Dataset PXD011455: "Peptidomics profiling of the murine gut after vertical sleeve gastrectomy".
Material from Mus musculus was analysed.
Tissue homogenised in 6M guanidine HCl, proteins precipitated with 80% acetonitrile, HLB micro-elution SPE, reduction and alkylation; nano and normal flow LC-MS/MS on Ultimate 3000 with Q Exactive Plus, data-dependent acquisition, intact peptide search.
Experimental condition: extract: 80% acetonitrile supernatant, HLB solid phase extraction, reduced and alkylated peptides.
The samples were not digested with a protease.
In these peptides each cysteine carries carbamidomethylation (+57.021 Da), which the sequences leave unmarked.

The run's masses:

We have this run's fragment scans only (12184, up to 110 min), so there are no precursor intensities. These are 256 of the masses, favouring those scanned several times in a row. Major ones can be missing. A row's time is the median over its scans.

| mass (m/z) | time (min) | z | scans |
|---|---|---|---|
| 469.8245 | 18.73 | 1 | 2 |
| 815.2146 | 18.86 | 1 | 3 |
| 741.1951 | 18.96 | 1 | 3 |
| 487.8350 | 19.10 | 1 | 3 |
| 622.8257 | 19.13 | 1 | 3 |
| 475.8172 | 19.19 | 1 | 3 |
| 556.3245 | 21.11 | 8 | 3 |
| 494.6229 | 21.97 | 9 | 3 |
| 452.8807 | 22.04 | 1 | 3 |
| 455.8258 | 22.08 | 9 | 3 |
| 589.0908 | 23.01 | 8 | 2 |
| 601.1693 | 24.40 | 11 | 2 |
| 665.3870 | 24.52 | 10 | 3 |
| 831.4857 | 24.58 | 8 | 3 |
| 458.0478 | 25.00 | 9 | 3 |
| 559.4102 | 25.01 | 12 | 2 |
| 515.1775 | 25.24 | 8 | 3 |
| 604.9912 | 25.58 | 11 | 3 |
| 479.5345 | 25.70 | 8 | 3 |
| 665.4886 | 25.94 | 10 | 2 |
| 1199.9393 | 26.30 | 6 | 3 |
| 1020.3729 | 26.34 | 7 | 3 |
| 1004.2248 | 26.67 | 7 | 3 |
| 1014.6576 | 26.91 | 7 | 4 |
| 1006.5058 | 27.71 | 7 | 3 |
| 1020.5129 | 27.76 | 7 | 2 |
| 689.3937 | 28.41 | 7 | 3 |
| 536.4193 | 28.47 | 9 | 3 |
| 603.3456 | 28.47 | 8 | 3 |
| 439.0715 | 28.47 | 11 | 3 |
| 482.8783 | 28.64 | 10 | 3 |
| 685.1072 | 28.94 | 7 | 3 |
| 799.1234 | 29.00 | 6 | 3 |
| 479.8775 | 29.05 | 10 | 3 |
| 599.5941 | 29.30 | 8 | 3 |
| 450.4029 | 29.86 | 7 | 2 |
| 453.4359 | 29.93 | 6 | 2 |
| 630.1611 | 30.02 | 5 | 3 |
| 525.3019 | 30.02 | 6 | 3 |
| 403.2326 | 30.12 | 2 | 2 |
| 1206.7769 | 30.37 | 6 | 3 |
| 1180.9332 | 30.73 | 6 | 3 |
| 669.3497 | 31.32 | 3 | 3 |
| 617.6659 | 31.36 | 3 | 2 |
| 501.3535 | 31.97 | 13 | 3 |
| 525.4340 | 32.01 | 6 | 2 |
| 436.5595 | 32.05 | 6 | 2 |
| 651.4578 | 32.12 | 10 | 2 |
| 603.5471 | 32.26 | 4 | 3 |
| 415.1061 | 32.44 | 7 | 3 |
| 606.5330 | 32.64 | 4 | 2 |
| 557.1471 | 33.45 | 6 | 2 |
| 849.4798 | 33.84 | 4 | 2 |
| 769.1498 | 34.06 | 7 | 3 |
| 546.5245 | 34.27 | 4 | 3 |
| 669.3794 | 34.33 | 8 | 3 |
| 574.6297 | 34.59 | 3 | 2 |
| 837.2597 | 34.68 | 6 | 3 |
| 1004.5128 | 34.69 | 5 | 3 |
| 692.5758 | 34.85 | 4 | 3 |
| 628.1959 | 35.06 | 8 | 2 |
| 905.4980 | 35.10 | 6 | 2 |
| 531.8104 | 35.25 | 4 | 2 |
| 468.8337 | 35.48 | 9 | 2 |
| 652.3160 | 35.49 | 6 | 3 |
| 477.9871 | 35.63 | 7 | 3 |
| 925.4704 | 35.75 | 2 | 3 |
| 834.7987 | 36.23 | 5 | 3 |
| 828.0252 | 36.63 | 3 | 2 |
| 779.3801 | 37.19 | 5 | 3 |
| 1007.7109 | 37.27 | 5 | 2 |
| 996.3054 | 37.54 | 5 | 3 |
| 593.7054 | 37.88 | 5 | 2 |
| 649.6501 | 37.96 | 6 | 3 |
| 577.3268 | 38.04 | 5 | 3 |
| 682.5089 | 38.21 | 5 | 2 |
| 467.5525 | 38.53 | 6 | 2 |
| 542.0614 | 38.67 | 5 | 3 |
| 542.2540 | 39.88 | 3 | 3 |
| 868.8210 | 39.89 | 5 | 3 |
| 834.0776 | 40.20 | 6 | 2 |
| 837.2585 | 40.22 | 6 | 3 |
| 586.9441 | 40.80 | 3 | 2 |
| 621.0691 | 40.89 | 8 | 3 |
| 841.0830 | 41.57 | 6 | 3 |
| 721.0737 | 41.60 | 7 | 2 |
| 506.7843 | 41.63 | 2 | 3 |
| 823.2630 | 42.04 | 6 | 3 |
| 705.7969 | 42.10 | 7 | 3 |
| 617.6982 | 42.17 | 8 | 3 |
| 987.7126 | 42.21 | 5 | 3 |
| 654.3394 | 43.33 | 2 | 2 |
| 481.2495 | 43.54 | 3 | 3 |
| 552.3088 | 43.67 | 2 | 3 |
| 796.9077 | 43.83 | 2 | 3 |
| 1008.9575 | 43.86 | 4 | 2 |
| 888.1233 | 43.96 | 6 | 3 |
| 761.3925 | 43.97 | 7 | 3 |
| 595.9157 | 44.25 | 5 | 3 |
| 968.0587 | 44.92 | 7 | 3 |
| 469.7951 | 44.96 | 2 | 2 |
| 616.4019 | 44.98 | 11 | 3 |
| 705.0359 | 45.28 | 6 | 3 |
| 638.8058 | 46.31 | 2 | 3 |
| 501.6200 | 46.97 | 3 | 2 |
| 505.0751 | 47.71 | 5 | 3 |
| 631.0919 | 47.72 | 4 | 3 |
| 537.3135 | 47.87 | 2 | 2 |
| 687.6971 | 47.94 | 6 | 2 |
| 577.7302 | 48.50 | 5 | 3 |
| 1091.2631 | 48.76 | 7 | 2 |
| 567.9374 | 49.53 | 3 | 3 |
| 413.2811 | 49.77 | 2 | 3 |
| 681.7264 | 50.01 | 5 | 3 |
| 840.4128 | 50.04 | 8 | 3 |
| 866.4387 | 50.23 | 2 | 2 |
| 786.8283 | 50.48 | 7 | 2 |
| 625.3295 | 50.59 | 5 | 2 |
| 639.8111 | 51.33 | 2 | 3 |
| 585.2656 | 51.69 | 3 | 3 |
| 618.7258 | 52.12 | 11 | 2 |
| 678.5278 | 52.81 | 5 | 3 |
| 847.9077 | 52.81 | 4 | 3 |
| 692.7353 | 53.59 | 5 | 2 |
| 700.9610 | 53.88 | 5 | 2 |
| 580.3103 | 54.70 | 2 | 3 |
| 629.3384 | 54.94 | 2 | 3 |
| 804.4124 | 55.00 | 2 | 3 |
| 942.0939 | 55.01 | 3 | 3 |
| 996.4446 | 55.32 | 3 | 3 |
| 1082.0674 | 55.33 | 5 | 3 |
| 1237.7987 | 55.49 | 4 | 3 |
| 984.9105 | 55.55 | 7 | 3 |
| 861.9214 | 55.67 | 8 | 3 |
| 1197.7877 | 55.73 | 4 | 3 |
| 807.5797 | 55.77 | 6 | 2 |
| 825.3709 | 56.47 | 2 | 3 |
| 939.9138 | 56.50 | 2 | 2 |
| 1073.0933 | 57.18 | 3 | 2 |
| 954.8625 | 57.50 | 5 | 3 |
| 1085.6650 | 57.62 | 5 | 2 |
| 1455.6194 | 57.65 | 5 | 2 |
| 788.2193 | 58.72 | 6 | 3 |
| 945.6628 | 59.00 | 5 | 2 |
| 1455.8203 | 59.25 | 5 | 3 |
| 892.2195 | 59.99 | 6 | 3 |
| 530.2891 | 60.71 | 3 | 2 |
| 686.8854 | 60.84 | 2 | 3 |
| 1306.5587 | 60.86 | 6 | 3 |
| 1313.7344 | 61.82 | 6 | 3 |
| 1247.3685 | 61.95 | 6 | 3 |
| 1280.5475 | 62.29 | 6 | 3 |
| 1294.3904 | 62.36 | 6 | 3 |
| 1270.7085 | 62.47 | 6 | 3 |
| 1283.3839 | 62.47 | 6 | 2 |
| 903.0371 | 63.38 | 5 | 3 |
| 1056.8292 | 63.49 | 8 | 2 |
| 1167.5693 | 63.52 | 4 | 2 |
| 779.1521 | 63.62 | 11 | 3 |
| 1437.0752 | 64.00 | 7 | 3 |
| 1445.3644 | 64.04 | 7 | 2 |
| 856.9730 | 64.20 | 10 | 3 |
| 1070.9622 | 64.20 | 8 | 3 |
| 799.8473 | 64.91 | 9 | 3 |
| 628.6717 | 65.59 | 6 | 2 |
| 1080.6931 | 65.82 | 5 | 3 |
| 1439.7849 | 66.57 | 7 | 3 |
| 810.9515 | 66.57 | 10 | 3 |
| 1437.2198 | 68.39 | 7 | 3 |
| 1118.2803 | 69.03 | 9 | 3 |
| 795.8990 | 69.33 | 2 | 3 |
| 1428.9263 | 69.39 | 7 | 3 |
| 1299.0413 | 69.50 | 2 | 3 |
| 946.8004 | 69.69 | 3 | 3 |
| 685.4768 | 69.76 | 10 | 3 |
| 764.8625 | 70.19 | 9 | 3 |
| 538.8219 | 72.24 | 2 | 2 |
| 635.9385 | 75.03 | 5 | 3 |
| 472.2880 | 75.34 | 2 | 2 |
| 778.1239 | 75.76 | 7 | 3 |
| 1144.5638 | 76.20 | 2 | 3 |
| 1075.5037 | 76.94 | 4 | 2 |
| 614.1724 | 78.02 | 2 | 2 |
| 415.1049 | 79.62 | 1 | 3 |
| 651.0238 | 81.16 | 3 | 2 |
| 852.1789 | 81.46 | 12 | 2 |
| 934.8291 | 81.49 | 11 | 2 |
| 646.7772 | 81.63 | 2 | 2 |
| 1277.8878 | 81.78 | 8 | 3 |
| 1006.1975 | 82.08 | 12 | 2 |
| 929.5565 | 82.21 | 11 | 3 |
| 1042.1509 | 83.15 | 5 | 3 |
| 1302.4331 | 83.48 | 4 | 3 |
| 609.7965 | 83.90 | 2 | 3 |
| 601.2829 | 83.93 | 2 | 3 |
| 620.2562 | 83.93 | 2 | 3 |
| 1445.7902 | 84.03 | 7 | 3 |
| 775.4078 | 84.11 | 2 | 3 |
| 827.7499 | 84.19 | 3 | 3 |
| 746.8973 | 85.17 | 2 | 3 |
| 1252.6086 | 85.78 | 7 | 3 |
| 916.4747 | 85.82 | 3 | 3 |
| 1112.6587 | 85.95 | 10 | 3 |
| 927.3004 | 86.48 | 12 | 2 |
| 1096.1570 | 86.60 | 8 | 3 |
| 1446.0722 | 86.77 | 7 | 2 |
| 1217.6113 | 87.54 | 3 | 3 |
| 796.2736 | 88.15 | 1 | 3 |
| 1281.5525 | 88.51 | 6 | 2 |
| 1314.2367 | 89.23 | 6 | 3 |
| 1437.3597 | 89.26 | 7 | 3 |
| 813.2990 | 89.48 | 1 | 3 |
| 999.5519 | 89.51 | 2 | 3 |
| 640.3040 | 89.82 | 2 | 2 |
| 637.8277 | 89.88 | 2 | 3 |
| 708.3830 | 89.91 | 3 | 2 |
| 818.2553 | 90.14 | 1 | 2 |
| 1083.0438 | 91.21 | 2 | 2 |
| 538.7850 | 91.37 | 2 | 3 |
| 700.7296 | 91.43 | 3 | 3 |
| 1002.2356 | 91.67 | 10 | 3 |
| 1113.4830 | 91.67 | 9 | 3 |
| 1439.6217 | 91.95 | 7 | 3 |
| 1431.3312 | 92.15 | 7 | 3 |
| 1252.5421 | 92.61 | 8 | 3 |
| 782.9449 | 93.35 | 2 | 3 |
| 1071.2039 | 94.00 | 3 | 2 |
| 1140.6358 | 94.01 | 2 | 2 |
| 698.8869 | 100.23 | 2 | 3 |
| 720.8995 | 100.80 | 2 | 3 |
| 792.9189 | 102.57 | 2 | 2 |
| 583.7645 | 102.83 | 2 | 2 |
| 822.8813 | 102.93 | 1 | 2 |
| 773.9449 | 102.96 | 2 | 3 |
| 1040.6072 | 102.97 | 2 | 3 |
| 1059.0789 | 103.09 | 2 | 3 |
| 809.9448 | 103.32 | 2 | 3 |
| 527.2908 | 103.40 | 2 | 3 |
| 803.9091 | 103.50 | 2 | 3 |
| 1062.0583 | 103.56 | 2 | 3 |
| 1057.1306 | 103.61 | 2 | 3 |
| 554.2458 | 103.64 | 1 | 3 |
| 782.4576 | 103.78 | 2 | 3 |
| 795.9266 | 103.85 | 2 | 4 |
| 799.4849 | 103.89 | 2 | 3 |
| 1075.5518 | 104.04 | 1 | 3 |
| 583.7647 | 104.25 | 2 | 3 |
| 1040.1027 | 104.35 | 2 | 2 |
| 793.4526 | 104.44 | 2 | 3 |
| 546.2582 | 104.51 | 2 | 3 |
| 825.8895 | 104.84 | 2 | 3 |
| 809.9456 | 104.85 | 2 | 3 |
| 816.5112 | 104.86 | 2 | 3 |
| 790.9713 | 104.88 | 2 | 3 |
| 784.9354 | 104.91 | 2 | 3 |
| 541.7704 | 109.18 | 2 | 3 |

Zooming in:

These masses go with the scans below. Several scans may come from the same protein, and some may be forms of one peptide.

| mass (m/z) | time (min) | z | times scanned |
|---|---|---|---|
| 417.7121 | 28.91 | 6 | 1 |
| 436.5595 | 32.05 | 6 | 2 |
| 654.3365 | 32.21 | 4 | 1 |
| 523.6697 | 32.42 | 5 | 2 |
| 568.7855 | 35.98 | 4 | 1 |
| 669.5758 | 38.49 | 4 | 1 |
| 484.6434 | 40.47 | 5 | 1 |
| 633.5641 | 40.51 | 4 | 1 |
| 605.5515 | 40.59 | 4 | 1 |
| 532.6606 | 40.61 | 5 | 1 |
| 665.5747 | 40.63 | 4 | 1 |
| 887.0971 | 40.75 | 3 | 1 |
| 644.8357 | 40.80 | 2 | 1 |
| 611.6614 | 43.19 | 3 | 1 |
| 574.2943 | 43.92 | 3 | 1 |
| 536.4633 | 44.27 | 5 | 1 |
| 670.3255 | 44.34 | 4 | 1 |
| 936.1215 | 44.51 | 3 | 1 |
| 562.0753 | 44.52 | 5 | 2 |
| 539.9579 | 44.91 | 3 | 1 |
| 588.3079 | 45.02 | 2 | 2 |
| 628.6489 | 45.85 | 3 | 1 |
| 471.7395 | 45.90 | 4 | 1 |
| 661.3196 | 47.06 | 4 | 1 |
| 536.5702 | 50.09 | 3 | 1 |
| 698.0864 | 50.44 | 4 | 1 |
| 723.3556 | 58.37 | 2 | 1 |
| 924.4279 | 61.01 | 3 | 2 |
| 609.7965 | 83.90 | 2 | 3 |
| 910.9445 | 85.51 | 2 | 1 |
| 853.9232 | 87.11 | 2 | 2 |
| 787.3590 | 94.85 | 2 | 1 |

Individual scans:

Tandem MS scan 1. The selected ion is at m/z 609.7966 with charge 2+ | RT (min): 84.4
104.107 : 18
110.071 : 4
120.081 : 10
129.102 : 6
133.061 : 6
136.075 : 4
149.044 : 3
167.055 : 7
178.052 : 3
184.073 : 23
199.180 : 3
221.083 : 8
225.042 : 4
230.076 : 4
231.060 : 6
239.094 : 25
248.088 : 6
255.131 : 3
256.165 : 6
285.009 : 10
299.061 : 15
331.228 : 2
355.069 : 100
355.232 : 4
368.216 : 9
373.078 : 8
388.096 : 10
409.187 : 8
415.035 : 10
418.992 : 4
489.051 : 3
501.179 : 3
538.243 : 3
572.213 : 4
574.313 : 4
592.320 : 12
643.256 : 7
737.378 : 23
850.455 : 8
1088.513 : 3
Best hit: not identified

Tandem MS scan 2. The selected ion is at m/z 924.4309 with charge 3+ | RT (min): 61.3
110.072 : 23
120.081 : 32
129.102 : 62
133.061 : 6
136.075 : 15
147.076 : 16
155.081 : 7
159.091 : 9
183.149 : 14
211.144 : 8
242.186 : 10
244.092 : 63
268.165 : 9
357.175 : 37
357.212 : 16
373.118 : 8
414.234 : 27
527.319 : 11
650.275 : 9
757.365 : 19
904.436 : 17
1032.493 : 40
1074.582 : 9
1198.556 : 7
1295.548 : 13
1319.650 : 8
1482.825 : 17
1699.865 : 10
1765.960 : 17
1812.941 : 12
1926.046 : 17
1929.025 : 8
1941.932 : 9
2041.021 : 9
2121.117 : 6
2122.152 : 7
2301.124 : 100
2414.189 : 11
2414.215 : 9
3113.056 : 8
Best hit: RCPETLFQPSFIGMESAGIHETTY
Match confidence: 0.60
Protein: Actin, gamma-enteric smooth muscle (Actg2, P63268) (or a close relative), if the peptide is right
Peak labels: b8 1032.493, imm F 120.081, imm H 110.072, b6 757.365, b7 904.436, imm Y 136.075, y12 1295.548, y5 650.275, b10-H2O 1198.556
Probably co-isolated: DVGSYQEKVDVVLGPIQ (2+), giving y1 147.076, y3 357.212, y4 414.234, y5 527.319, b12 1319.650

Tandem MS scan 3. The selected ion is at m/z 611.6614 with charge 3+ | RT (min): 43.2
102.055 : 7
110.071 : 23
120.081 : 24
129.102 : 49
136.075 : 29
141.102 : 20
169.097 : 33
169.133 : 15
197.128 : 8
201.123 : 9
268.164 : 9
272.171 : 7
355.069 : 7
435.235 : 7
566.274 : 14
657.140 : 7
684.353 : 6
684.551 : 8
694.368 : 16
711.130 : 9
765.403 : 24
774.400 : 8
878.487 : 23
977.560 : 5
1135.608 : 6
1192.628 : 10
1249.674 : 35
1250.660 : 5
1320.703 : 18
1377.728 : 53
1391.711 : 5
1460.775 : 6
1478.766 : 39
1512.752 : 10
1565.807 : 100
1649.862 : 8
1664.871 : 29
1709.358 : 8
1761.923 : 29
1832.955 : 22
Best hit: APVSTGAGGGTVLAKMYPR
Match confidence: 0.99
Protein: Gastrin-releasing peptide (Grp, Q8R1I2)
Peak labels: y16 1565.807, y14 1377.728, y15 1478.766, y12 1249.674, b2 169.097, y17 1664.871, y18 1761.923, imm Y 136.075, y6 765.403, y7 878.487, parent 1832.955, a2 141.102, y13 1320.703, y5 694.368, int PV-CO 169.133, y4 566.274, int TV 201.123, b3 268.164, int PV 197.128, y16-H2O++ 774.400, y3 435.235, y2 272.171, y15-H2O 1460.775, y8 977.560, b15-NH3 1250.660

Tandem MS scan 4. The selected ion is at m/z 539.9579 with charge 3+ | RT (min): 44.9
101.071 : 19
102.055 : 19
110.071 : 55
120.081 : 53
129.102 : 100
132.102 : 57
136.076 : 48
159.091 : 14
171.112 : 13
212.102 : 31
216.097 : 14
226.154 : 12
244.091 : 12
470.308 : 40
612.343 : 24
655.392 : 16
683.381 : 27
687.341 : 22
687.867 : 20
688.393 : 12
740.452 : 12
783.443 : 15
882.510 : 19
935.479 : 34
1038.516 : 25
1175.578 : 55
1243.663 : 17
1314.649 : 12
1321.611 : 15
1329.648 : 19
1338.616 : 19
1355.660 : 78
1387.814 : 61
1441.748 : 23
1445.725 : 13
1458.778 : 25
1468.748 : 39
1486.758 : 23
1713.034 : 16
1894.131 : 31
Best hit: NELRVAPEEHPTLL
Match confidence: 0.99
Protein: Actin, gamma-enteric smooth muscle (Actg2, P63268) (or a close relative)
Peak labels: b12-H2O 1355.660, y1 132.102, b10 1175.578, imm H 110.071, b13-H2O 1468.748, y8 935.479, b6 683.381, b9 1038.516, b5 612.343, b13 1486.758, b12++ 687.341, imm E 102.055, y11-H2O 1243.663, a2 216.097, int VA 171.112, b2 244.091

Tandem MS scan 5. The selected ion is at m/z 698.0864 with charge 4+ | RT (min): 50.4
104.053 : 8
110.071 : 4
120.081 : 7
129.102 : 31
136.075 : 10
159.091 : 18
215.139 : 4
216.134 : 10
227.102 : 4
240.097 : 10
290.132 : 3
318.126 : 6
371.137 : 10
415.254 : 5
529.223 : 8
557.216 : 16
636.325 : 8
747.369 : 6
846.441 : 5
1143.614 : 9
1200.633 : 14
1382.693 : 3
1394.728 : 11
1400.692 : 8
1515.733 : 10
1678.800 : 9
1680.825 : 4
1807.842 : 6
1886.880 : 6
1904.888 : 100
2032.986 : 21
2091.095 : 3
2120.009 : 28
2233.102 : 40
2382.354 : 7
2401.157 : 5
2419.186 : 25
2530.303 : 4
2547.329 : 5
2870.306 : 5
Best hit: [-17.0265]-QQMWISKPEYDEAGPSIVHRKCF
Match confidence: 0.99
Protein: Actin, gamma-enteric smooth muscle (Actg2, P63268)
Peak labels: y16 1904.888, y19 2233.102, y18 2120.009, y20 2419.186, y17 2032.986, imm W 159.091, b4 557.216, y10 1200.633, imm Y 136.075, y13 1515.733, b3 371.137, b2 240.097, int SK 216.134, y9 1143.614, y14 1678.800, a4 529.223, y12 1400.692, imm M 104.053, imm F 120.081, y16-H2O 1886.880, y15 1807.842, y5 747.369, int MW 318.126, y6 846.441, y20-H2O 2401.157, imm H 110.071, int PE 227.102, int MW-CO 290.132, y12-H2O 1382.693

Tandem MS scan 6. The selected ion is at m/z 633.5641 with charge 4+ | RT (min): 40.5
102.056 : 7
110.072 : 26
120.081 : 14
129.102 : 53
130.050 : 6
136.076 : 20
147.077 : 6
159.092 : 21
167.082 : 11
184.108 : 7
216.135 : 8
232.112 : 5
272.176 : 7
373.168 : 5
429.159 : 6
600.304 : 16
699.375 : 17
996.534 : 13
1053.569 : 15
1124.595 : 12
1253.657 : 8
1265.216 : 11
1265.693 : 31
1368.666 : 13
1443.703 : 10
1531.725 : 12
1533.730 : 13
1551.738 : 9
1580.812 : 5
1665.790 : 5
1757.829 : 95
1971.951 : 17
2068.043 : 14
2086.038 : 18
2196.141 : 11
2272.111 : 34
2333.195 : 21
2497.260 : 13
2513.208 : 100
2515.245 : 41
Best hit: QMWISKPEYDEAGPSIVHRKC
Match confidence: 0.90
Protein: Actin, gamma-enteric smooth muscle (Actg2, P63268)
Peak labels: y15 1757.829, y19 2272.111, imm H 110.072, imm W 159.092, imm Y 136.076, y18 2086.038, y5 699.375, y4 600.304, y9 1053.569, y18-H2O 2068.043, y12 1368.666, y8 996.534, y10 1124.595, y13 1531.725, y11 1253.657, int SK 216.135, imm E 102.056, b3-NH3 429.159, a2 232.112

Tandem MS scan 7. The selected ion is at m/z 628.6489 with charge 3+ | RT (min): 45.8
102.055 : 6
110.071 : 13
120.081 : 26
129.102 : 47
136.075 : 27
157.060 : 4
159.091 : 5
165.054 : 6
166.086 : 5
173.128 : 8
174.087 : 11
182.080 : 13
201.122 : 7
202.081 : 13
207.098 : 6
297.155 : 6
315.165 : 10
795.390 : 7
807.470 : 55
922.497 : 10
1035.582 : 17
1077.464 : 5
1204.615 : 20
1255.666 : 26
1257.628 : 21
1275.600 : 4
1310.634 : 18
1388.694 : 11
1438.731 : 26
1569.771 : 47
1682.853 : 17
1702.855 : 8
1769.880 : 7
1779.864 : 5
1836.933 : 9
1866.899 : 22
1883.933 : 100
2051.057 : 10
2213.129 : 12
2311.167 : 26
Best hit: NSIMKCDIDIRKDLY
Match confidence: 0.99
Protein: Actin, gamma-enteric smooth muscle (Actg2, P63268) (or a close relative)
Peak labels: parent 1883.933, y6 807.470, y12 1569.771, imm Y 136.075, y11 1438.731, y10 1310.634, y8 1035.582, y13 1682.853, b2 202.081, y1 182.080, a2 174.087, b3 315.165, y7 922.497, int SI-CO 173.128, b14 1702.855, b13++ 795.390, y14 1769.880, int SI 201.122, b3-H2O 297.155, b9 1077.464

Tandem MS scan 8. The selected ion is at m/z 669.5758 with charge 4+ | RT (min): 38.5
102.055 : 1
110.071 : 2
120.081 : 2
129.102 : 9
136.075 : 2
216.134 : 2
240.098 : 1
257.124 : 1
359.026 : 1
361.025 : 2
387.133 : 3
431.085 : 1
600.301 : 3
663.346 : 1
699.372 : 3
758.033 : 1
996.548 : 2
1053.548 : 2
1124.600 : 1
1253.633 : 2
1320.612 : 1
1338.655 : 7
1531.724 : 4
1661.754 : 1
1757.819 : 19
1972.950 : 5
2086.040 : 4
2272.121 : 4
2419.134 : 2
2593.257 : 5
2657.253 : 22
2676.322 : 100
Relative to scan 6, this peptide measures about 144.05 Da heavier. Shared peaks include that scan's y8, y9, y10, y11, y13, y15, y18 and y19.
Best hit: QQM[+15.9949]WISKPEYDEAGPSIVHRKC
Match confidence: 0.99
Protein: Actin, gamma-enteric smooth muscle (Actg2, P63268)
Peak labels: y15 1757.819, y17 1972.950, y13 1531.724, y19 2272.121, y18 2086.040, b3-NH3 387.133, y5 699.372, y4 600.301, y9 1053.548, imm H 110.071, imm Y 136.075, y20 2419.134, y8 996.548, y11 1253.633, b14-H2O 1661.754, b2-NH3 240.098, b2 257.124, y10 1124.600, imm E 102.055, y19+++ 758.033

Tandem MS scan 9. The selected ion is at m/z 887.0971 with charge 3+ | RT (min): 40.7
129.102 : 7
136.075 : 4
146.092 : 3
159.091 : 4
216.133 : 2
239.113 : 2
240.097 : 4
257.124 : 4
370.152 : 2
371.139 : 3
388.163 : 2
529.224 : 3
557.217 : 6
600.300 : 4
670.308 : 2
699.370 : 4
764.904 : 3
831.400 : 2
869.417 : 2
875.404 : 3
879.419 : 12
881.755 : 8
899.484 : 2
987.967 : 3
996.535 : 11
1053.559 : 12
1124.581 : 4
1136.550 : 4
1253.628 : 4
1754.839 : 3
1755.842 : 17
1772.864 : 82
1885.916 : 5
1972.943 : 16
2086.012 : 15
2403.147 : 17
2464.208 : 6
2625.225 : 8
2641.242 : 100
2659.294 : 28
Against scan 8, the neutral mass is about 16.00 Da lighter. Recurring here: scan 8's b2, y4, y5, y8, y9, y11, y17 and y18. Moved by the same mass: that scan's y20 to 2403.147.
Best hit: QQMWISKPEYDEAGPSIVHRKC
Match confidence: 0.99
Protein: Actin, gamma-enteric smooth muscle (Actg2, P63268)
Peak labels: y20 2403.147, y17 1972.943, y18 2086.012, y15++ 879.419, y9 1053.559, y8 996.535, b21-NH3 2464.208, b4-NH3 557.217, y16 1885.916, b2 257.124, y5 699.370, imm Y 136.075, b2-NH3 240.097, y4 600.300, y11 1253.628, y19++ 1136.550, imm W 159.091, b3-NH3 371.139, b3 388.163, b3-H2O 370.152, b2-H2O 239.113, y7 899.484

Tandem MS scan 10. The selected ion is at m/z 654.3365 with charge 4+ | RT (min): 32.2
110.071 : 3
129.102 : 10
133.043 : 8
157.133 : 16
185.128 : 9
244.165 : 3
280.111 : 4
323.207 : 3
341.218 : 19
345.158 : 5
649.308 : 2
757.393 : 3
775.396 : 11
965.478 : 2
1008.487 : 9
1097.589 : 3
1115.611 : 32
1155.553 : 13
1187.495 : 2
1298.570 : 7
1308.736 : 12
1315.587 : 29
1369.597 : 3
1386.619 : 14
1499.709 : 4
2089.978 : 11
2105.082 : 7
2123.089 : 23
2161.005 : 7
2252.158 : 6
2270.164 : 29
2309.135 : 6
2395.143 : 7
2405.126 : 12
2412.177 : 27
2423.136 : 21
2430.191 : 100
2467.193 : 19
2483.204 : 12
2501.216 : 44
Best hit: LACFGTQREGNHKPGTDYLKPPK
Match confidence: 0.90
Protein: Arginase-1 (Arg1, Q61176)
Peak labels: y21 2430.191, y22 2501.216, y10 1115.611, y20 2270.164, y21-H2O 2412.177, y19 2123.089, y3 341.218, a2 157.133, y22-H2O 2483.204, y1-H2O 129.102, b2 185.128, imm C(cam) 133.043, y19-H2O 2105.082, y20-H2O 2252.158, b3 345.158, b13 1499.709, y2 244.165, imm H 110.071, y10-H2O 1097.589, y20+++ 757.393, y3-H2O 323.207

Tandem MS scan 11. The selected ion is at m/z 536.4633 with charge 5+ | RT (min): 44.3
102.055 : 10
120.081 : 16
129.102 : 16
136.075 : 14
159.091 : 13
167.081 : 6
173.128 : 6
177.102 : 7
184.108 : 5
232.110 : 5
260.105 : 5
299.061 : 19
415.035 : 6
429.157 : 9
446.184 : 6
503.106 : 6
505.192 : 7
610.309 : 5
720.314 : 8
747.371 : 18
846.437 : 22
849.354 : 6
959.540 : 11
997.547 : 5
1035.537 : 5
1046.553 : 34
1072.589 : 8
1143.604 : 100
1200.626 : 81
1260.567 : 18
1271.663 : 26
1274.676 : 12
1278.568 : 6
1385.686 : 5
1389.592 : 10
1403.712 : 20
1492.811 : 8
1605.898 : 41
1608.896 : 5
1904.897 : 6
Against scan 6, this peptide measures about 147.05 Da heavier. Shifted by that mass: that scan's y4 to 747.371 (y5 here), y5 to 846.437 (y6 here), y8 to 1143.604 (y9 here), y9 to 1200.626 (y10 here), y10 to 1271.663 (y11 here).
Best hit: QMWISKPEYDEAGPSIVHRKCF
Match confidence: 0.99
Protein: Actin, gamma-enteric smooth muscle (Actg2, P63268)
Peak labels: y9 1143.604, y10 1200.626, y8 1046.553, y11 1271.663, y6 846.437, y5 747.371, b10-H2O 1260.567, imm F 120.081, imm Y 136.075, imm W 159.091, imm E 102.055, b3-NH3 429.157, int PEYD 505.192, b10 1278.568, y16 1904.897, b3 446.184, y4 610.309, b2 260.105, a2 232.110

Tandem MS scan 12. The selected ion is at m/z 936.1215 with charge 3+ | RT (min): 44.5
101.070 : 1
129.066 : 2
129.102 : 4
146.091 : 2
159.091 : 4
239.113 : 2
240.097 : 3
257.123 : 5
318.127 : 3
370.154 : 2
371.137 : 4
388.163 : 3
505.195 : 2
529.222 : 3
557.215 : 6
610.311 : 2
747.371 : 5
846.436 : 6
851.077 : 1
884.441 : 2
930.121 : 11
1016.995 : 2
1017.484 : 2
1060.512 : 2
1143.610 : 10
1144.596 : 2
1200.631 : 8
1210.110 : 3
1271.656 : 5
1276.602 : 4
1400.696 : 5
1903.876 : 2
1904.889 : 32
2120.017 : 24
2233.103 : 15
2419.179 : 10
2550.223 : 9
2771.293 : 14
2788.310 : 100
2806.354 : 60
Against scan 5, the neutral mass is about 17.03 Da heavier. Shared peaks include scan 5's y6, y9, y10, y12, y16, y18, y19 and y20. Moved by the same mass: scan 5's b2 to 257.123, b3 to 388.163.
Best hit: QQMWISKPEYDEAGPSIVHRKCF
Match confidence: 0.99
Protein: Actin, gamma-enteric smooth muscle (Actg2, P63268)
Peak labels: parent 2806.354, y16 1904.889, y18 2120.017, y19 2233.103, parent-H2O+++ 930.121, y20 2419.179, y9 1143.610, y21 2550.223, y10 1200.631, b4-NH3 557.215, y6 846.436, y5 747.371, y12 1400.696, y11 1271.656, b2 257.123, imm W 159.091, b3-NH3 371.137, b2-NH3 240.097, int MW 318.127, b3 388.163, b2-H2O 239.113, y17++ 1016.995, b7-H2O 884.441, b3-H2O 370.154, y18++ 1060.512, int PEYD 505.195, int AG 129.066, y4 610.311, a1 101.070

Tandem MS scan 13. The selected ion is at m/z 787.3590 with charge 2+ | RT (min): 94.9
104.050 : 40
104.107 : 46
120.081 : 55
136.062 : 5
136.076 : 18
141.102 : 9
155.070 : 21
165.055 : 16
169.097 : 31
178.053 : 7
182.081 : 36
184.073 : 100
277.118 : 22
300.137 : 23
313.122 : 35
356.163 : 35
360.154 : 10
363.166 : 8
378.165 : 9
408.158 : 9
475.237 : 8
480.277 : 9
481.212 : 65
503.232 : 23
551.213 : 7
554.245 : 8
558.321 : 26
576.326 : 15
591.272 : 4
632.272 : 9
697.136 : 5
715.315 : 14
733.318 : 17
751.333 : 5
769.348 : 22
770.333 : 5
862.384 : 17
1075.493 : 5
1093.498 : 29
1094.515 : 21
Best hit: [-17.0265]-QIMFETFNVPAMY
Match confidence: 0.99
Protein: Actin, gamma-enteric smooth muscle (Actg2, P63268) (or a close relative)
Peak labels: y4 481.212, imm F 120.081, imm M 104.050, y1 182.081, b3 356.163, y2 313.122, int PA 169.097, b9 1093.498, int PAM 300.137, b4 503.232, int FE 277.118, imm Y 136.076, b6 733.318, b7-H2O 862.384, b6-H2O 715.315, int FET-H2O 360.154, int PA-CO 141.102, b5 632.272, int MFE 408.158, int FET 378.165, int TFN 363.166, a4 475.237, b9-H2O 1075.493

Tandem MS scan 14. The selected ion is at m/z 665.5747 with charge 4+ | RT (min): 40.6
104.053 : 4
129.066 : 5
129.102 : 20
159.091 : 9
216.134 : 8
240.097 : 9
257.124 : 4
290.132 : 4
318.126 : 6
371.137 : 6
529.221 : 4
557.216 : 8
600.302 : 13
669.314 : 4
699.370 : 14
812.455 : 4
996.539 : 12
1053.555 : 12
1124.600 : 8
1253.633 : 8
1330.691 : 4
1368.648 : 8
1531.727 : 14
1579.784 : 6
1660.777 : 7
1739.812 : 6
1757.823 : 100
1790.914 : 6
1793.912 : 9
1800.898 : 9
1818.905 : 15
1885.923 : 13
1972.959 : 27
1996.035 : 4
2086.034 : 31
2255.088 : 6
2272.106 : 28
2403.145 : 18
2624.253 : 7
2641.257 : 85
Same neutral mass as scan 9, at another charge and at about the same time. Recurring here: scan 9's y5, y8, y9, y11, y16, y17, y18 and y20.
Best hit: QQMWISKPEYDEAGPSIVHRKC
Match confidence: 0.99
Protein: Actin, gamma-enteric smooth muscle (Actg2, P63268)
Peak labels: y15 1757.823, y18 2086.034, y19 2272.106, y17 1972.959, y20 2403.145, y5 699.370, y13 1531.727, y4 600.302, y16 1885.923, y9 1053.555, y8 996.539, imm W 159.091, b2-NH3 240.097, int SK 216.134, y11 1253.633, y10 1124.600, y12 1368.648, b4-NH3 557.216, y14 1660.777, y19-NH3 2255.088, y15-H2O 1739.812, b3-NH3 371.137, int MW 318.126, int AG 129.066, imm M 104.053, b5-H2O 669.314, b2 257.124, int MW-CO 290.132, y6 812.455

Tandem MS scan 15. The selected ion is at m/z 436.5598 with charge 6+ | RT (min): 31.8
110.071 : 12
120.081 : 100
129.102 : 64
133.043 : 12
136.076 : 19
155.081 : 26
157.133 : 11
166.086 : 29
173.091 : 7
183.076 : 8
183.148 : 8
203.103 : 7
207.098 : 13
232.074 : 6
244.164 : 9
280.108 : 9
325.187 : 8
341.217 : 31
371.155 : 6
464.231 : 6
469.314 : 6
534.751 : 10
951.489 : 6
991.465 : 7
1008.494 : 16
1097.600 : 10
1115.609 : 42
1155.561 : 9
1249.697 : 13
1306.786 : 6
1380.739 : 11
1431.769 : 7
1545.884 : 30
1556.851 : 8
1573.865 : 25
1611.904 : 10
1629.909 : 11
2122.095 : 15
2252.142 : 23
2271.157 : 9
The same neutral mass as scan 10, at another charge and at about the same time. Shared peaks include that scan's y2, y3 and y10.
Best hit: LACFGTQREGNHKPGTDYLKPPK
Match confidence: 0.60
Protein: Arginase-1 (Arg1, Q61176), if the peptide is right
Peak labels: imm F 120.081, y1-H2O 129.102, y10 1115.609, y3 341.217, int PG 155.081, y20-H2O 2252.142, imm Y 136.076, imm C(cam) 133.043, imm H 110.071, y12 1380.739, a2 157.133, y10-H2O 1097.600, y2 244.164, int AC 232.074, y4 469.314, int PGTD 371.155

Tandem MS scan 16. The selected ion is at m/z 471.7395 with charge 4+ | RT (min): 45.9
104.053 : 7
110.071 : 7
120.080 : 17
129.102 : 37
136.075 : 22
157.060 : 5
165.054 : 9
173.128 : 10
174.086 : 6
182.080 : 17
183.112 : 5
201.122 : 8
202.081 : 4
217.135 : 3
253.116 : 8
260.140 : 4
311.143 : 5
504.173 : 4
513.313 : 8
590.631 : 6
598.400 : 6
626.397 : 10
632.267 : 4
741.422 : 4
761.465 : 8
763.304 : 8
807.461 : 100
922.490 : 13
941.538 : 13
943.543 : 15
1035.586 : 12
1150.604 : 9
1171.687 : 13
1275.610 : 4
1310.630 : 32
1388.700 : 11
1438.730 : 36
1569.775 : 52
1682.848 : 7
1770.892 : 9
Same neutral mass as scan 7, at another charge and at about the same time. Shared peaks include scan 7's y1, y6, y7, y8, y10, y11, y12 and y13.
Best hit: NSIMKCDIDIRKDLY
Match confidence: 0.99
Protein: Actin, gamma-enteric smooth muscle (Actg2, P63268) (or a close relative)
Peak labels: y6 807.461, y12 1569.775, y11 1438.730, y10 1310.630, imm Y 136.075, y1 182.080, y7 922.490, y8 1035.586, int SI-CO 173.128, y9 1150.604, int DIRK 513.313, int SI 201.122, imm M 104.053, y13 1682.848, a2 174.086, y14+++ 590.631, int SI-H2O 183.112, b2 202.081, int CDID 504.173, int MK 260.140

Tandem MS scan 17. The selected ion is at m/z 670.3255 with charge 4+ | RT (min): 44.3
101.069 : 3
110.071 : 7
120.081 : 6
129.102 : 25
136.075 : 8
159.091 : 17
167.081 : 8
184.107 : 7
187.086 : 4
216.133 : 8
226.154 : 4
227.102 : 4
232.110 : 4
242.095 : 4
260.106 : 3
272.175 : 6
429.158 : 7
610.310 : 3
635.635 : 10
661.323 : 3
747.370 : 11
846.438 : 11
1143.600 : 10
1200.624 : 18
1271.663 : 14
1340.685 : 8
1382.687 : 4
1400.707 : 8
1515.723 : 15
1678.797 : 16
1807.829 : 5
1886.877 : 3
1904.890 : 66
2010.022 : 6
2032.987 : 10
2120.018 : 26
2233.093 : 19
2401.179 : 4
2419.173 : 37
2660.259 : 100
Same neutral mass as scan 11, at another charge and at about the same time. Shared peaks include scan 11's b2, y4, y5, y6, y9, y10, y11 and y16.
Best hit: QMWISKPEYDEAGPSIVHRKCF
Match confidence: 0.99
Protein: Actin, gamma-enteric smooth muscle (Actg2, P63268)
Peak labels: y16 1904.890, y20 2419.173, y18 2120.018, y19 2233.093, y10 1200.624, imm W 159.091, y14 1678.797, y13 1515.723, y11 1271.663, y5 747.370, y6 846.438, y16+++ 635.635, y9 1143.600, y17 2032.987, y12 1400.707, int SK 216.133, imm Y 136.075, imm H 110.071, b3-NH3 429.158, imm F 120.081, y15 1807.829, a2 232.110, b2-H2O 242.095, y20-H2O 2401.179, y12-H2O 1382.687, int KP 226.154, int PE 227.102, a1 101.069, y16-H2O 1886.877, y4 610.310, b2 260.106

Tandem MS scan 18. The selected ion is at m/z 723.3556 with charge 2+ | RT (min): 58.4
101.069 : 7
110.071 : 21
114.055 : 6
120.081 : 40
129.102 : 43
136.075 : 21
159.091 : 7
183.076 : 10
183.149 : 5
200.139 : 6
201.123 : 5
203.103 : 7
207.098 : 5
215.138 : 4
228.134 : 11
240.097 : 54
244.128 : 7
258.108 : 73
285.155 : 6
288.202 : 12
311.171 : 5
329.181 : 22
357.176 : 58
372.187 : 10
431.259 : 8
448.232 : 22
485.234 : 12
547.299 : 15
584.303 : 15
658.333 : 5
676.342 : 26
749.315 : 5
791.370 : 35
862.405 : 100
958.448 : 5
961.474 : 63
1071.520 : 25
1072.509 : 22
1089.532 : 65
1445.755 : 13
Best hit: [+42.0106]-ASGVQVADEVCRI
Match confidence: 0.99
Protein: Destrin (Dstn, Q9R0P5)
Peak labels: y7 862.405, b3 258.108, y9 1089.532, y8 961.474, b4 357.176, b3-H2O 240.097, y6 791.370, y5 676.342, y9-H2O 1071.520, a4 329.181, y9-NH3 1072.509, y3 448.232, b6 584.303, y4 547.299, y2 288.202, b5 485.234, int VQ 228.134, b2-H2O 183.076, int SGVQ 372.187, imm Q 101.069, int SGV 244.128, int GVQ 285.155, int VQ-CO 200.139, b1 114.055, y5-H2O 658.333

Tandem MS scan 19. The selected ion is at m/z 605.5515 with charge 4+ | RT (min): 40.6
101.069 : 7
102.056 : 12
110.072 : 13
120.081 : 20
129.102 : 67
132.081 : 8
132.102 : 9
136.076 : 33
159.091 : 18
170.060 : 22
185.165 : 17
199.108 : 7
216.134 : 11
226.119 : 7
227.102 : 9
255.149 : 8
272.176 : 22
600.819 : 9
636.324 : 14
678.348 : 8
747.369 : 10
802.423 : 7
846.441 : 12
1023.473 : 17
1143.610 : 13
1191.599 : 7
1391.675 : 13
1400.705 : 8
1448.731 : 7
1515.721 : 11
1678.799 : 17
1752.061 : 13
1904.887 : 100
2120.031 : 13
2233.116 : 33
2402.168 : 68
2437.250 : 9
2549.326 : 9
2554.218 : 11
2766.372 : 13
Relative to scan 17, the neutral mass is about 259.10 Da lighter. Shared peaks include scan 17's y6, y9, y12, y13, y14, y16, y18 and y19.
Best hit: WISKPEYDEAGPSIVHRKCF
Match confidence: 0.99
Protein: Actin, gamma-enteric smooth muscle (Actg2, P63268)
Peak labels: y16 1904.887, y19 2233.116, imm Y 136.076, a2 272.176, imm F 120.081, imm W 159.091, y14 1678.799, y18 2120.031, y9 1143.610, imm H 110.072, y6 846.441, imm E 102.056, int SK 216.134, y13 1515.721, y5 747.369, int PE 227.102, y10++ 600.819, y12 1400.705, y17+++ 678.348, int AGP 226.119, int PE-CO 199.108

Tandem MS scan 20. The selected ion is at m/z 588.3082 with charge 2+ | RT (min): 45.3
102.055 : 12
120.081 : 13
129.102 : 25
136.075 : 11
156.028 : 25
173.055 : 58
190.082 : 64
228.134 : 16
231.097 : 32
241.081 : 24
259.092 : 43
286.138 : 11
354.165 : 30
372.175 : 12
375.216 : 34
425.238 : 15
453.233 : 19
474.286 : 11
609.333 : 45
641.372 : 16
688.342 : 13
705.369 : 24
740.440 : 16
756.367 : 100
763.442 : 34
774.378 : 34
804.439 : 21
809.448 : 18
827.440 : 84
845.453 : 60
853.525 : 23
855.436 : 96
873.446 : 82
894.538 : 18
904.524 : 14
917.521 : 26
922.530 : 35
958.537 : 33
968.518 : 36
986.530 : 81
Best hit: EELVLSTTLDG-[-0.9840]
Match confidence: 0.85
Protein: Calmodulin-binding transcription activator 1 (Camta1, A2A891)
Peak labels: b8-H2O 855.436, b8 873.446, b9 986.530, y2 190.082, a8 845.453, b2 259.092, b9-H2O 968.518, a9 958.537, a2 231.097, b3-H2O 354.165, y9 917.521, y7 705.369, b2-H2O 241.081, y8 804.439, b4-H2O 453.233, a1 102.055, b3 372.175

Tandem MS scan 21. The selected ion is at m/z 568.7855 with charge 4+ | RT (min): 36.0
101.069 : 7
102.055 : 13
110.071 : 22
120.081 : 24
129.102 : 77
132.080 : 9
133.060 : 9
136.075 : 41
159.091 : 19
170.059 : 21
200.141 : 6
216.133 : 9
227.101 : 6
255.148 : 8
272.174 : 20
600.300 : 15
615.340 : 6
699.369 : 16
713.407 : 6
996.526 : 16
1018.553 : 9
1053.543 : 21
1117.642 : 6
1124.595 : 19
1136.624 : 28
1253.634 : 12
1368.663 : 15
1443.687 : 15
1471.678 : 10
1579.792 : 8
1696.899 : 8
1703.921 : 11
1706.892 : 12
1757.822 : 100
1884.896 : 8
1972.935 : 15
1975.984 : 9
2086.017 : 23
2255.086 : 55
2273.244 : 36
Against scan 19, the neutral mass is about 147.06 Da lighter. Moved by the same mass: that scan's y5 to 600.300 (y4 here), y6 to 699.369 (y5 here), y9 to 996.526 (y8 here), y12 to 1253.634 (y11 here), y13 to 1368.663 (y12 here).
Best hit: WISKPEYDEAGPSIVHRKC
Match confidence: 0.99
Protein: Actin, gamma-enteric smooth muscle (Actg2, P63268)
Peak labels: y15 1757.822, imm Y 136.075, y18 2086.017, imm H 110.071, y9 1053.543, a2 272.174, imm W 159.091, y10 1124.595, y5 699.369, y8 996.526, y12 1368.663, y4 600.300, y17 1972.935, imm E 102.055, y11 1253.634, int SK 216.133, int PE 227.101

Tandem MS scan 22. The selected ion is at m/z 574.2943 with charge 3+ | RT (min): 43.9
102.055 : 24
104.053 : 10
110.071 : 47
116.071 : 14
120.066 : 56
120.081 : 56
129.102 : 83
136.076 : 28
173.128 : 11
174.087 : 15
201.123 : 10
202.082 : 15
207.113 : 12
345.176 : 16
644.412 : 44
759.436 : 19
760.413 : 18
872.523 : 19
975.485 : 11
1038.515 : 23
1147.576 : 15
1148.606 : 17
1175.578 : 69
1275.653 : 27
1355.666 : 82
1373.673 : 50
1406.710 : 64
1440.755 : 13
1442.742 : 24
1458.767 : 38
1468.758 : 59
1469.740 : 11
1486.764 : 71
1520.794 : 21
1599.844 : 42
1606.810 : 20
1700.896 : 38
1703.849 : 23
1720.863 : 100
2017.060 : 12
Against scan 7, this peptide measures about 163.06 Da lighter. Recurring here: scan 7's b2. Shifted by that mass: scan 7's y6 to 644.412 (y5 here), y7 to 759.436 (y6 here), y8 to 872.523 (y7 here), y10 to 1147.576 (y9 here), y11 to 1275.653 (y10 here).
Best hit: NSIMKCDIDIRKDL
Match confidence: 0.99
Protein: Actin, gamma-enteric smooth muscle (Actg2, P63268) (or a close relative)
Peak labels: parent 1720.863, y11 1406.710, y5 644.412, y10 1275.653, y13 1606.810, y7 872.523, y6 759.436, y12++ 760.413, b2 202.082, a2 174.087, y9 1147.576, imm M 104.053

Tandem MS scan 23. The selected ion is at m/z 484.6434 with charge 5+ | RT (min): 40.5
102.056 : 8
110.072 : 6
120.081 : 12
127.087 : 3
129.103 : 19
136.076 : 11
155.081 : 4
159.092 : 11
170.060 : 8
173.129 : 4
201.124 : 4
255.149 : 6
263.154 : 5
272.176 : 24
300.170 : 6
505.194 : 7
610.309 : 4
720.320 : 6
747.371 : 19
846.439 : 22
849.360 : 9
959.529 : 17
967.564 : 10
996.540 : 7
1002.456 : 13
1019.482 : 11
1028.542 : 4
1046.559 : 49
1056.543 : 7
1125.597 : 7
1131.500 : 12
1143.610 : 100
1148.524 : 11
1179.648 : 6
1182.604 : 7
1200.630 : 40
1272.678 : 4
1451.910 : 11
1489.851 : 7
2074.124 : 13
Same neutral mass as scan 19, in a different charge state and at about the same time. Shared peaks include that scan's y5, y6 and y9.
Best hit: WISKPEYDEAGPSIVHRKCF
Match confidence: 0.99
Protein: Actin, gamma-enteric smooth muscle (Actg2, P63268)
Peak labels: y9 1143.610, y8 1046.559, y10 1200.630, a2 272.176, y6 846.439, y5 747.371, y7 959.529, b8-NH3 1002.456, imm F 120.081, b9-NH3 1131.500, imm Y 136.076, b8 1019.482, b9 1148.524, imm W 159.092, imm E 102.056, int PEYD 505.194, y9-H2O 1125.597, b2 300.170, imm H 110.072, y8-H2O 1028.542, int IS-CO 173.129, y4 610.309, int GP 155.081, int IS 201.124, int GP-CO 127.087

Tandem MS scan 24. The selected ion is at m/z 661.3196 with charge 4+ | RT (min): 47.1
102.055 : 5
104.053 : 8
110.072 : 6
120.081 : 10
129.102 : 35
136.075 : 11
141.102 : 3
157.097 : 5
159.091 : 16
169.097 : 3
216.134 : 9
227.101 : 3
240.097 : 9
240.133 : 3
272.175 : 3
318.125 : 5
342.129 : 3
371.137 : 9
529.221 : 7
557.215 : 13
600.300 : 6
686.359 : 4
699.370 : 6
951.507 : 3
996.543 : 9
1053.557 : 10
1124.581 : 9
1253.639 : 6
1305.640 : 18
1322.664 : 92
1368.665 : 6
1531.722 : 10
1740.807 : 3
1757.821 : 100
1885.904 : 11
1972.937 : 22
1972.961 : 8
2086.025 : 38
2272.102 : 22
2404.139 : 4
Compared with scan 9, this peptide measures about 17.02 Da lighter. Recurring here: scan 9's y4, y5, y8, y9, y11, y16, y17 and y18. Moved by the same mass: scan 9's b2 to 240.097, b3 to 371.137.
Best hit: [-17.0265]-QQMWISKPEYDEAGPSIVHRKC
Match confidence: 0.99
Protein: Actin, gamma-enteric smooth muscle (Actg2, P63268)
Peak labels: y15 1757.821, y18 2086.025, y19 2272.102, imm W 159.091, b4 557.215, y16 1885.904, imm Y 136.075, y9 1053.557, y13 1531.722, int SK 216.134, y8 996.543, b3 371.137, b2 240.097, y10 1124.581, imm M 104.053, y17 1972.961, a4 529.221, y4 600.300, imm H 110.072, y5 699.370, y12 1368.665, y11 1253.639, int MW 318.125, imm E 102.055, int PE 227.101, y15-NH3 1740.807

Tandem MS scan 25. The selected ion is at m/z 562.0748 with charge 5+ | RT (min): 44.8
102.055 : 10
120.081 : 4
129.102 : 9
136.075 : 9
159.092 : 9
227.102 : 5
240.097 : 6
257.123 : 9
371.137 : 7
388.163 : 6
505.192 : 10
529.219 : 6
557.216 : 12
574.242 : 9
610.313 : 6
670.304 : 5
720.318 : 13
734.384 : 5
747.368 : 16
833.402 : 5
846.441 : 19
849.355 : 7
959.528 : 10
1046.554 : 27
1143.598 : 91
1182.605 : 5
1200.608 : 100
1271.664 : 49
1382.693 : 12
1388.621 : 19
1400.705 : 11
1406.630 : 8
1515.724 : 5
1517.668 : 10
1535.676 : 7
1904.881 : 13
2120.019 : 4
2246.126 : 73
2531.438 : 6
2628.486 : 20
The same neutral mass as scan 12, at another charge and at about the same time. Shared peaks include scan 12's y4, y5, y6, y9, y11, y12, y16 and y18.
Best hit: QQMWISKPEYDEAGPSIVHRKCF
Match confidence: 0.99
Protein: Actin, gamma-enteric smooth muscle (Actg2, P63268)
Peak labels: y9 1143.598, y11 1271.664, y8 1046.554, y6 846.441, b11-H2O 1388.621, y5 747.368, y16 1904.881, y12-H2O 1382.693, b4-NH3 557.216, y12 1400.705, y7 959.528, imm E 102.055, b12-H2O 1517.668, int PEYD 505.192, imm W 159.092, imm Y 136.075, b2 257.123, b4 574.242, b11 1406.630, b3-NH3 371.137, b12 1535.676, b2-NH3 240.097, y4 610.313, b3 388.163, b5-NH3 670.304, y10-H2O 1182.605, int PE 227.102, y13 1515.724, y18 2120.019, imm F 120.081

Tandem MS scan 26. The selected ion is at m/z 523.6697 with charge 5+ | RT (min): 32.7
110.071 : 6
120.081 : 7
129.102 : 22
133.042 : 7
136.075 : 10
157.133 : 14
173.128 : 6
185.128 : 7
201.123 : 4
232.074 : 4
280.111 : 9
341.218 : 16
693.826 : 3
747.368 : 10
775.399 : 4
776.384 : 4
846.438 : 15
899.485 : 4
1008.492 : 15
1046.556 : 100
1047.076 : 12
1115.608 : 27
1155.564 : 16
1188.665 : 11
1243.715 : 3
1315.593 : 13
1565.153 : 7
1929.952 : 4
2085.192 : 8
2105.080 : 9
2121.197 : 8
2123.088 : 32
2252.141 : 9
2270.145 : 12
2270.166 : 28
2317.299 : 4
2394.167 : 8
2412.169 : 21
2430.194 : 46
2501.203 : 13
Same neutral mass as scan 10, at another charge and at about the same time. Recurring here: scan 10's b2, y3, y10, y19, y20 and y21.
Best hit: LACFGTQREGNHKPGTDYLKPPK
Match confidence: 0.90
Protein: Arginase-1 (Arg1, Q61176)
Peak labels: y21 2430.194, y19 2123.088, y20 2270.166, y10 1115.608, y1-H2O 129.102, y21-H2O 2412.169, y3 341.218, a2 157.133, imm Y 136.075, y20-H2O 2252.141, y19-H2O 2105.080, imm F 120.081, imm C(cam) 133.042, b2 185.128, imm H 110.071, int AC 232.074

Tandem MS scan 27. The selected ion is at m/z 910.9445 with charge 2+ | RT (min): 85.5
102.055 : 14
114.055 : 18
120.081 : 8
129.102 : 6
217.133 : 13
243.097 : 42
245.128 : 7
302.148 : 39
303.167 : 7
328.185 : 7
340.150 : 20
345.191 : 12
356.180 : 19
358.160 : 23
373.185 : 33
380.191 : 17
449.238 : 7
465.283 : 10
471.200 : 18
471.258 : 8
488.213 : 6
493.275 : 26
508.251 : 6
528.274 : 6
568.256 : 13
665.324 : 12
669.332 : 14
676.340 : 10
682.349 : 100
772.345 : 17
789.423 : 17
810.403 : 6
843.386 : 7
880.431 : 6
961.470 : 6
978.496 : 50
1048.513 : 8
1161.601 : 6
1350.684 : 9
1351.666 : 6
Best hit: [+42.0106]-AELDPFGAPAGAPGGPALGN
Match confidence: 0.99
Protein: Clathrin light chain A (Clta, O08585)
Peak labels: y8 682.349, y12 978.496, b2 243.097, int PFG 302.148, int PFGA 373.185, int PGGPAL 493.275, int ELD 358.160, int ELD-H2O 340.150, b3 356.180, b4 471.200, b1 114.055, int PGGPA 380.191, b7 772.345, imm E 102.055, int PF-CO 217.133, b5 568.256, y8-NH3 665.324, y16 1350.684, imm F 120.081, y5 471.258, y3 303.167, b8 843.386, int PF 245.128, a3 328.185, y10 810.403, y6 528.274, y12-NH3 961.470

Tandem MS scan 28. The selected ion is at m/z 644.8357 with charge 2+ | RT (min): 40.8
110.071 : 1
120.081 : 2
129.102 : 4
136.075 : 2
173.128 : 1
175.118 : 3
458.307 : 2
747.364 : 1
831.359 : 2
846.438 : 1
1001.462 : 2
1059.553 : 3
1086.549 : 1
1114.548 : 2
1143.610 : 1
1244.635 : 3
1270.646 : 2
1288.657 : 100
Best hit: [-17.0265]-QTPSYRDAVLR
Match confidence: 0.90
Protein: Cathelicidin antimicrobial peptide (Camp, P51437)
Peak labels: parent 1288.657, y1 175.118, y9-NH3 1059.553, y4 458.307, b7 831.359, b10 1114.548, imm Y 136.075, b9 1001.462, a10 1086.549

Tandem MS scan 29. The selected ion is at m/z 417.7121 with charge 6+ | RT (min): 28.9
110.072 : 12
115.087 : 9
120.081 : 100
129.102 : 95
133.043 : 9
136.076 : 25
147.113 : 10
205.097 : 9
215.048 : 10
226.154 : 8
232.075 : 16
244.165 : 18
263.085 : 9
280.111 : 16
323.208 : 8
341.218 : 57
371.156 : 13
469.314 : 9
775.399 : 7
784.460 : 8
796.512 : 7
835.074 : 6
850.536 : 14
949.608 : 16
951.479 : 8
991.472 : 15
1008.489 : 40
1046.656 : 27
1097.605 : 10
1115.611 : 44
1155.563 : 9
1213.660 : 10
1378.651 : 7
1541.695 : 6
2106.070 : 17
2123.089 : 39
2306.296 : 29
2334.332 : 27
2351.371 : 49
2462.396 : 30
Relative to scan 26, the neutral mass is about 113.08 Da lighter. Shared peaks include scan 26's y3, y10 and y19.
Best hit: ACFGTQREGNHKPGTDYLKPPK
Match confidence: 0.90
Protein: Arginase-1 (Arg1, Q61176)
Peak labels: imm F 120.081, y1-H2O 129.102, y3 341.218, y10 1115.611, y19 2123.089, imm Y 136.076, y2 244.165, y19-NH3 2106.070, b2 232.075, int PGTD 371.156, imm H 110.072, y10-H2O 1097.605, y1 147.113, y4 469.314, int FG 205.097, imm C(cam) 133.043, y2-H2O 226.154, y3-H2O 323.208

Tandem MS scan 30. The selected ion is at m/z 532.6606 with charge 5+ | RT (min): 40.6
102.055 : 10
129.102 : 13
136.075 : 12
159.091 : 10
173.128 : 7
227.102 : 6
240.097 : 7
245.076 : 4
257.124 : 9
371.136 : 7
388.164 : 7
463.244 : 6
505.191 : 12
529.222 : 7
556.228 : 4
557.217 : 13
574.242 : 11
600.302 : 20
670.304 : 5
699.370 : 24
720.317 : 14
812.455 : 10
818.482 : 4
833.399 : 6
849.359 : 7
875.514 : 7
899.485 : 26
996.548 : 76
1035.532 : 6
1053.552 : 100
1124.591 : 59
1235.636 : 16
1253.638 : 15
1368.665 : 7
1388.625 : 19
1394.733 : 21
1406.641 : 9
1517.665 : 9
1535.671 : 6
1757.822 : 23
The same neutral mass as scan 9, at another charge and at about the same time. Recurring here: scan 9's b2, b3, y4, y5, y7, y9 and y11.
Best hit: QQMWISKPEYDEAGPSIVHRKC
Match confidence: 0.99
Protein: Actin, gamma-enteric smooth muscle (Actg2, P63268)
Peak labels: y9 1053.552, y10 1124.591, y7 899.485, y5 699.370, y15 1757.822, y4 600.302, b11-H2O 1388.625, y11-H2O 1235.636, y11 1253.638, b4-NH3 557.217, imm Y 136.075, int PEYD 505.191, b4 574.242, y6 812.455, imm W 159.091, imm E 102.055, b2 257.124, b12-H2O 1517.665, b11 1406.641, b3-NH3 371.136, b2-NH3 240.097, y12 1368.665, b3 388.164, b12 1535.671, y3 463.244, int PE 227.102, b5-NH3 670.304, b4-H2O 556.228, int DE 245.076

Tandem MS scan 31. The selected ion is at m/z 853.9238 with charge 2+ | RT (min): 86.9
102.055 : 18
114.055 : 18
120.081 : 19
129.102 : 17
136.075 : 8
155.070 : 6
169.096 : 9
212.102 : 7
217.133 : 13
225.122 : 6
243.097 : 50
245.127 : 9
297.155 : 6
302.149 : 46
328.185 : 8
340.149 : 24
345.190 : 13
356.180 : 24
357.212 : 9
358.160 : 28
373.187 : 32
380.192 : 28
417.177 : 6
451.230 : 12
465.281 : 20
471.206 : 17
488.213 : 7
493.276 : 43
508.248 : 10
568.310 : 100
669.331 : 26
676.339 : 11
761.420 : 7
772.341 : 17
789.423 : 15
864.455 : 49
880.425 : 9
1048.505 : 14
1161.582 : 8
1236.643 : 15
Against scan 27, the neutral mass is about 114.04 Da lighter. Shared peaks include that scan's b1, b2, b3, b4 and b7. Moved by the same mass: that scan's y5 to 357.212 (y4 here), y8 to 568.310 (y7 here), y12 to 864.455 (y11 here), y16 to 1236.643 (y15 here).
Best hit: [+42.0106]-AELDPFGAPAGAPGGPALG
Match confidence: 0.90
Protein: Clathrin light chain A (Clta, O08585)
Peak labels: y7 568.310, b2 243.097, y11 864.455, int PFG 302.149, int PGGPAL 493.276, int PFGA 373.187, int ELD 358.160, int PGGPA 380.192, b3 356.180, int ELD-H2O 340.149, imm F 120.081, imm E 102.055, b1 114.055, b4 471.206, b7 772.341, y15 1236.643, int PF-CO 217.133, int PAGAPG 451.230, int PF 245.127, y4 357.212, int AP 169.096, a3 328.185, int PGG 212.102, int DPFG 417.177, int GAPA 297.155

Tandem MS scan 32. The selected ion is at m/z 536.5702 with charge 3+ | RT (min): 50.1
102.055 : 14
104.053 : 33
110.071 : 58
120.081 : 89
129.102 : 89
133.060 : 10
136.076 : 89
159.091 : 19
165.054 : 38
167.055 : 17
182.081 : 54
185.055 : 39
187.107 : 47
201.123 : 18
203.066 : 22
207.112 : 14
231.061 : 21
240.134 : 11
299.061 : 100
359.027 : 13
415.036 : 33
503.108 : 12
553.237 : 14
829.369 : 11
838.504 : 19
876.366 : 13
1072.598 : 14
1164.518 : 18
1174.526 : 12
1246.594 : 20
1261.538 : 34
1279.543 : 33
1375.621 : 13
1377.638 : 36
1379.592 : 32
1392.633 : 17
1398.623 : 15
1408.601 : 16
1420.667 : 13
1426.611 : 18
Best hit: DDMEKIWHHSFY
Match confidence: 0.99
Protein: Actin, gamma-enteric smooth muscle (Actg2, P63268) (or a close relative)
Peak labels: imm F 120.081, imm Y 136.076, imm H 110.071, y1 182.081, y10 1377.638, b10-H2O 1261.538, b10 1279.543, imm M 104.053, a2 203.066, b2 231.061, y9 1246.594, imm W 159.091, b11 1426.611, b11-H2O 1408.601, a11 1398.623, imm E 102.055, y4 553.237, y6 876.366

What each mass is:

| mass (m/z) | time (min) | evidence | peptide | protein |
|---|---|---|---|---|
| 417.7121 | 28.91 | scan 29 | ACFGTQREGNHKPGTDYLKPPK | Arg1 |
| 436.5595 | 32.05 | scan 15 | LACFGTQREGNHKPGTDYLKPPK (uncertain) | Arg1, if the peptide is right |
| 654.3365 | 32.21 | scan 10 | LACFGTQREGNHKPGTDYLKPPK | Arg1 |
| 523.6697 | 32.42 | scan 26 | LACFGTQREGNHKPGTDYLKPPK | Arg1 |
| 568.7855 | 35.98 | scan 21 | WISKPEYDEAGPSIVHRKC | Actg2 |
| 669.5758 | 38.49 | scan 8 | QQM[+15.9949]WISKPEYDEAGPSIVHRKC | Actg2 |
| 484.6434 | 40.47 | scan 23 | WISKPEYDEAGPSIVHRKCF | Actg2 |
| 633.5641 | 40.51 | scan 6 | QMWISKPEYDEAGPSIVHRKC | Actg2 |
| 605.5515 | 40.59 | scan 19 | WISKPEYDEAGPSIVHRKCF | Actg2 |
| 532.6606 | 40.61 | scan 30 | QQMWISKPEYDEAGPSIVHRKC | Actg2 |
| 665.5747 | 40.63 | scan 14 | QQMWISKPEYDEAGPSIVHRKC | Actg2 |
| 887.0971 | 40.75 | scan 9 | QQMWISKPEYDEAGPSIVHRKC | Actg2 |
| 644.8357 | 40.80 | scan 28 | [-17.0265]-QTPSYRDAVLR | Camp |
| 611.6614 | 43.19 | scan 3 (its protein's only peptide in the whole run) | APVSTGAGGGTVLAKMYPR | Grp (rests on one peptide) |
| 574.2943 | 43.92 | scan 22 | NSIMKCDIDIRKDL | Actg2 (or a close relative) |
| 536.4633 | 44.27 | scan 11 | QMWISKPEYDEAGPSIVHRKCF | Actg2 |
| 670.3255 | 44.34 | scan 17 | QMWISKPEYDEAGPSIVHRKCF | Actg2 |
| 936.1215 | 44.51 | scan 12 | QQMWISKPEYDEAGPSIVHRKCF | Actg2 |
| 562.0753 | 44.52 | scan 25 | QQMWISKPEYDEAGPSIVHRKCF | Actg2 |
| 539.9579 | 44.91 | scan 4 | NELRVAPEEHPTLL | Actg2 (or a close relative) |
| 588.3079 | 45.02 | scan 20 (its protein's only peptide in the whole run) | EELVLSTTLDG-[-0.9840] | Camta1 (rests on one peptide) |
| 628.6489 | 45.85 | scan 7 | NSIMKCDIDIRKDLY | Actg2 (or a close relative) |
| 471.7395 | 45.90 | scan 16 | NSIMKCDIDIRKDLY | Actg2 (or a close relative) |
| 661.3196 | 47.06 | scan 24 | [-17.0265]-QQMWISKPEYDEAGPSIVHRKC | Actg2 |
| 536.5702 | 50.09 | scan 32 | DDMEKIWHHSFY | Actg2 (or a close relative) |
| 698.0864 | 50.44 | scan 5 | [-17.0265]-QQMWISKPEYDEAGPSIVHRKCF | Actg2 |
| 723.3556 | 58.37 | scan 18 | [+42.0106]-ASGVQVADEVCRI | Dstn |
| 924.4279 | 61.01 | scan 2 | RCPETLFQPSFIGMESAGIHETTY (uncertain) | Actg2 (or a close relative), if the peptide is right |
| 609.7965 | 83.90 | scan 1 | unknown | - |
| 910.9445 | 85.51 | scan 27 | [+42.0106]-AELDPFGAPAGAPGGPALGN | Clta |
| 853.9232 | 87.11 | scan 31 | [+42.0106]-AELDPFGAPAGAPGGPALG | Clta |
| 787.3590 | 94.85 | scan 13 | [-17.0265]-QIMFETFNVPAMY | Actg2 (or a close relative) |

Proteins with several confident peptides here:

- Scans 4, 5, 6, 7, 8, 9, 11, 12, 13, 14, 16, 17, 19, 21, 22, 23, 24, 25, 30 and 32: 11 peptides of Actin, gamma-enteric smooth muscle (Actg2, P63268). These scans cover residues 81-106, 122-134, 281-295 and 354-376 of its 376 residues. 5 of the peptides could also come from a close relative. Scan 2 may belong here too.
- Scans 10, 26 and 29: 2 peptides of Arginase-1 (Arg1, Q61176). These scans cover residues 301-323 of its 323 residues. Scan 15 may belong here too.
- Scans 27 and 31: 2 peptides of Clathrin light chain A (Clta, O08585). These scans cover residues 2-21 of its 235 residues.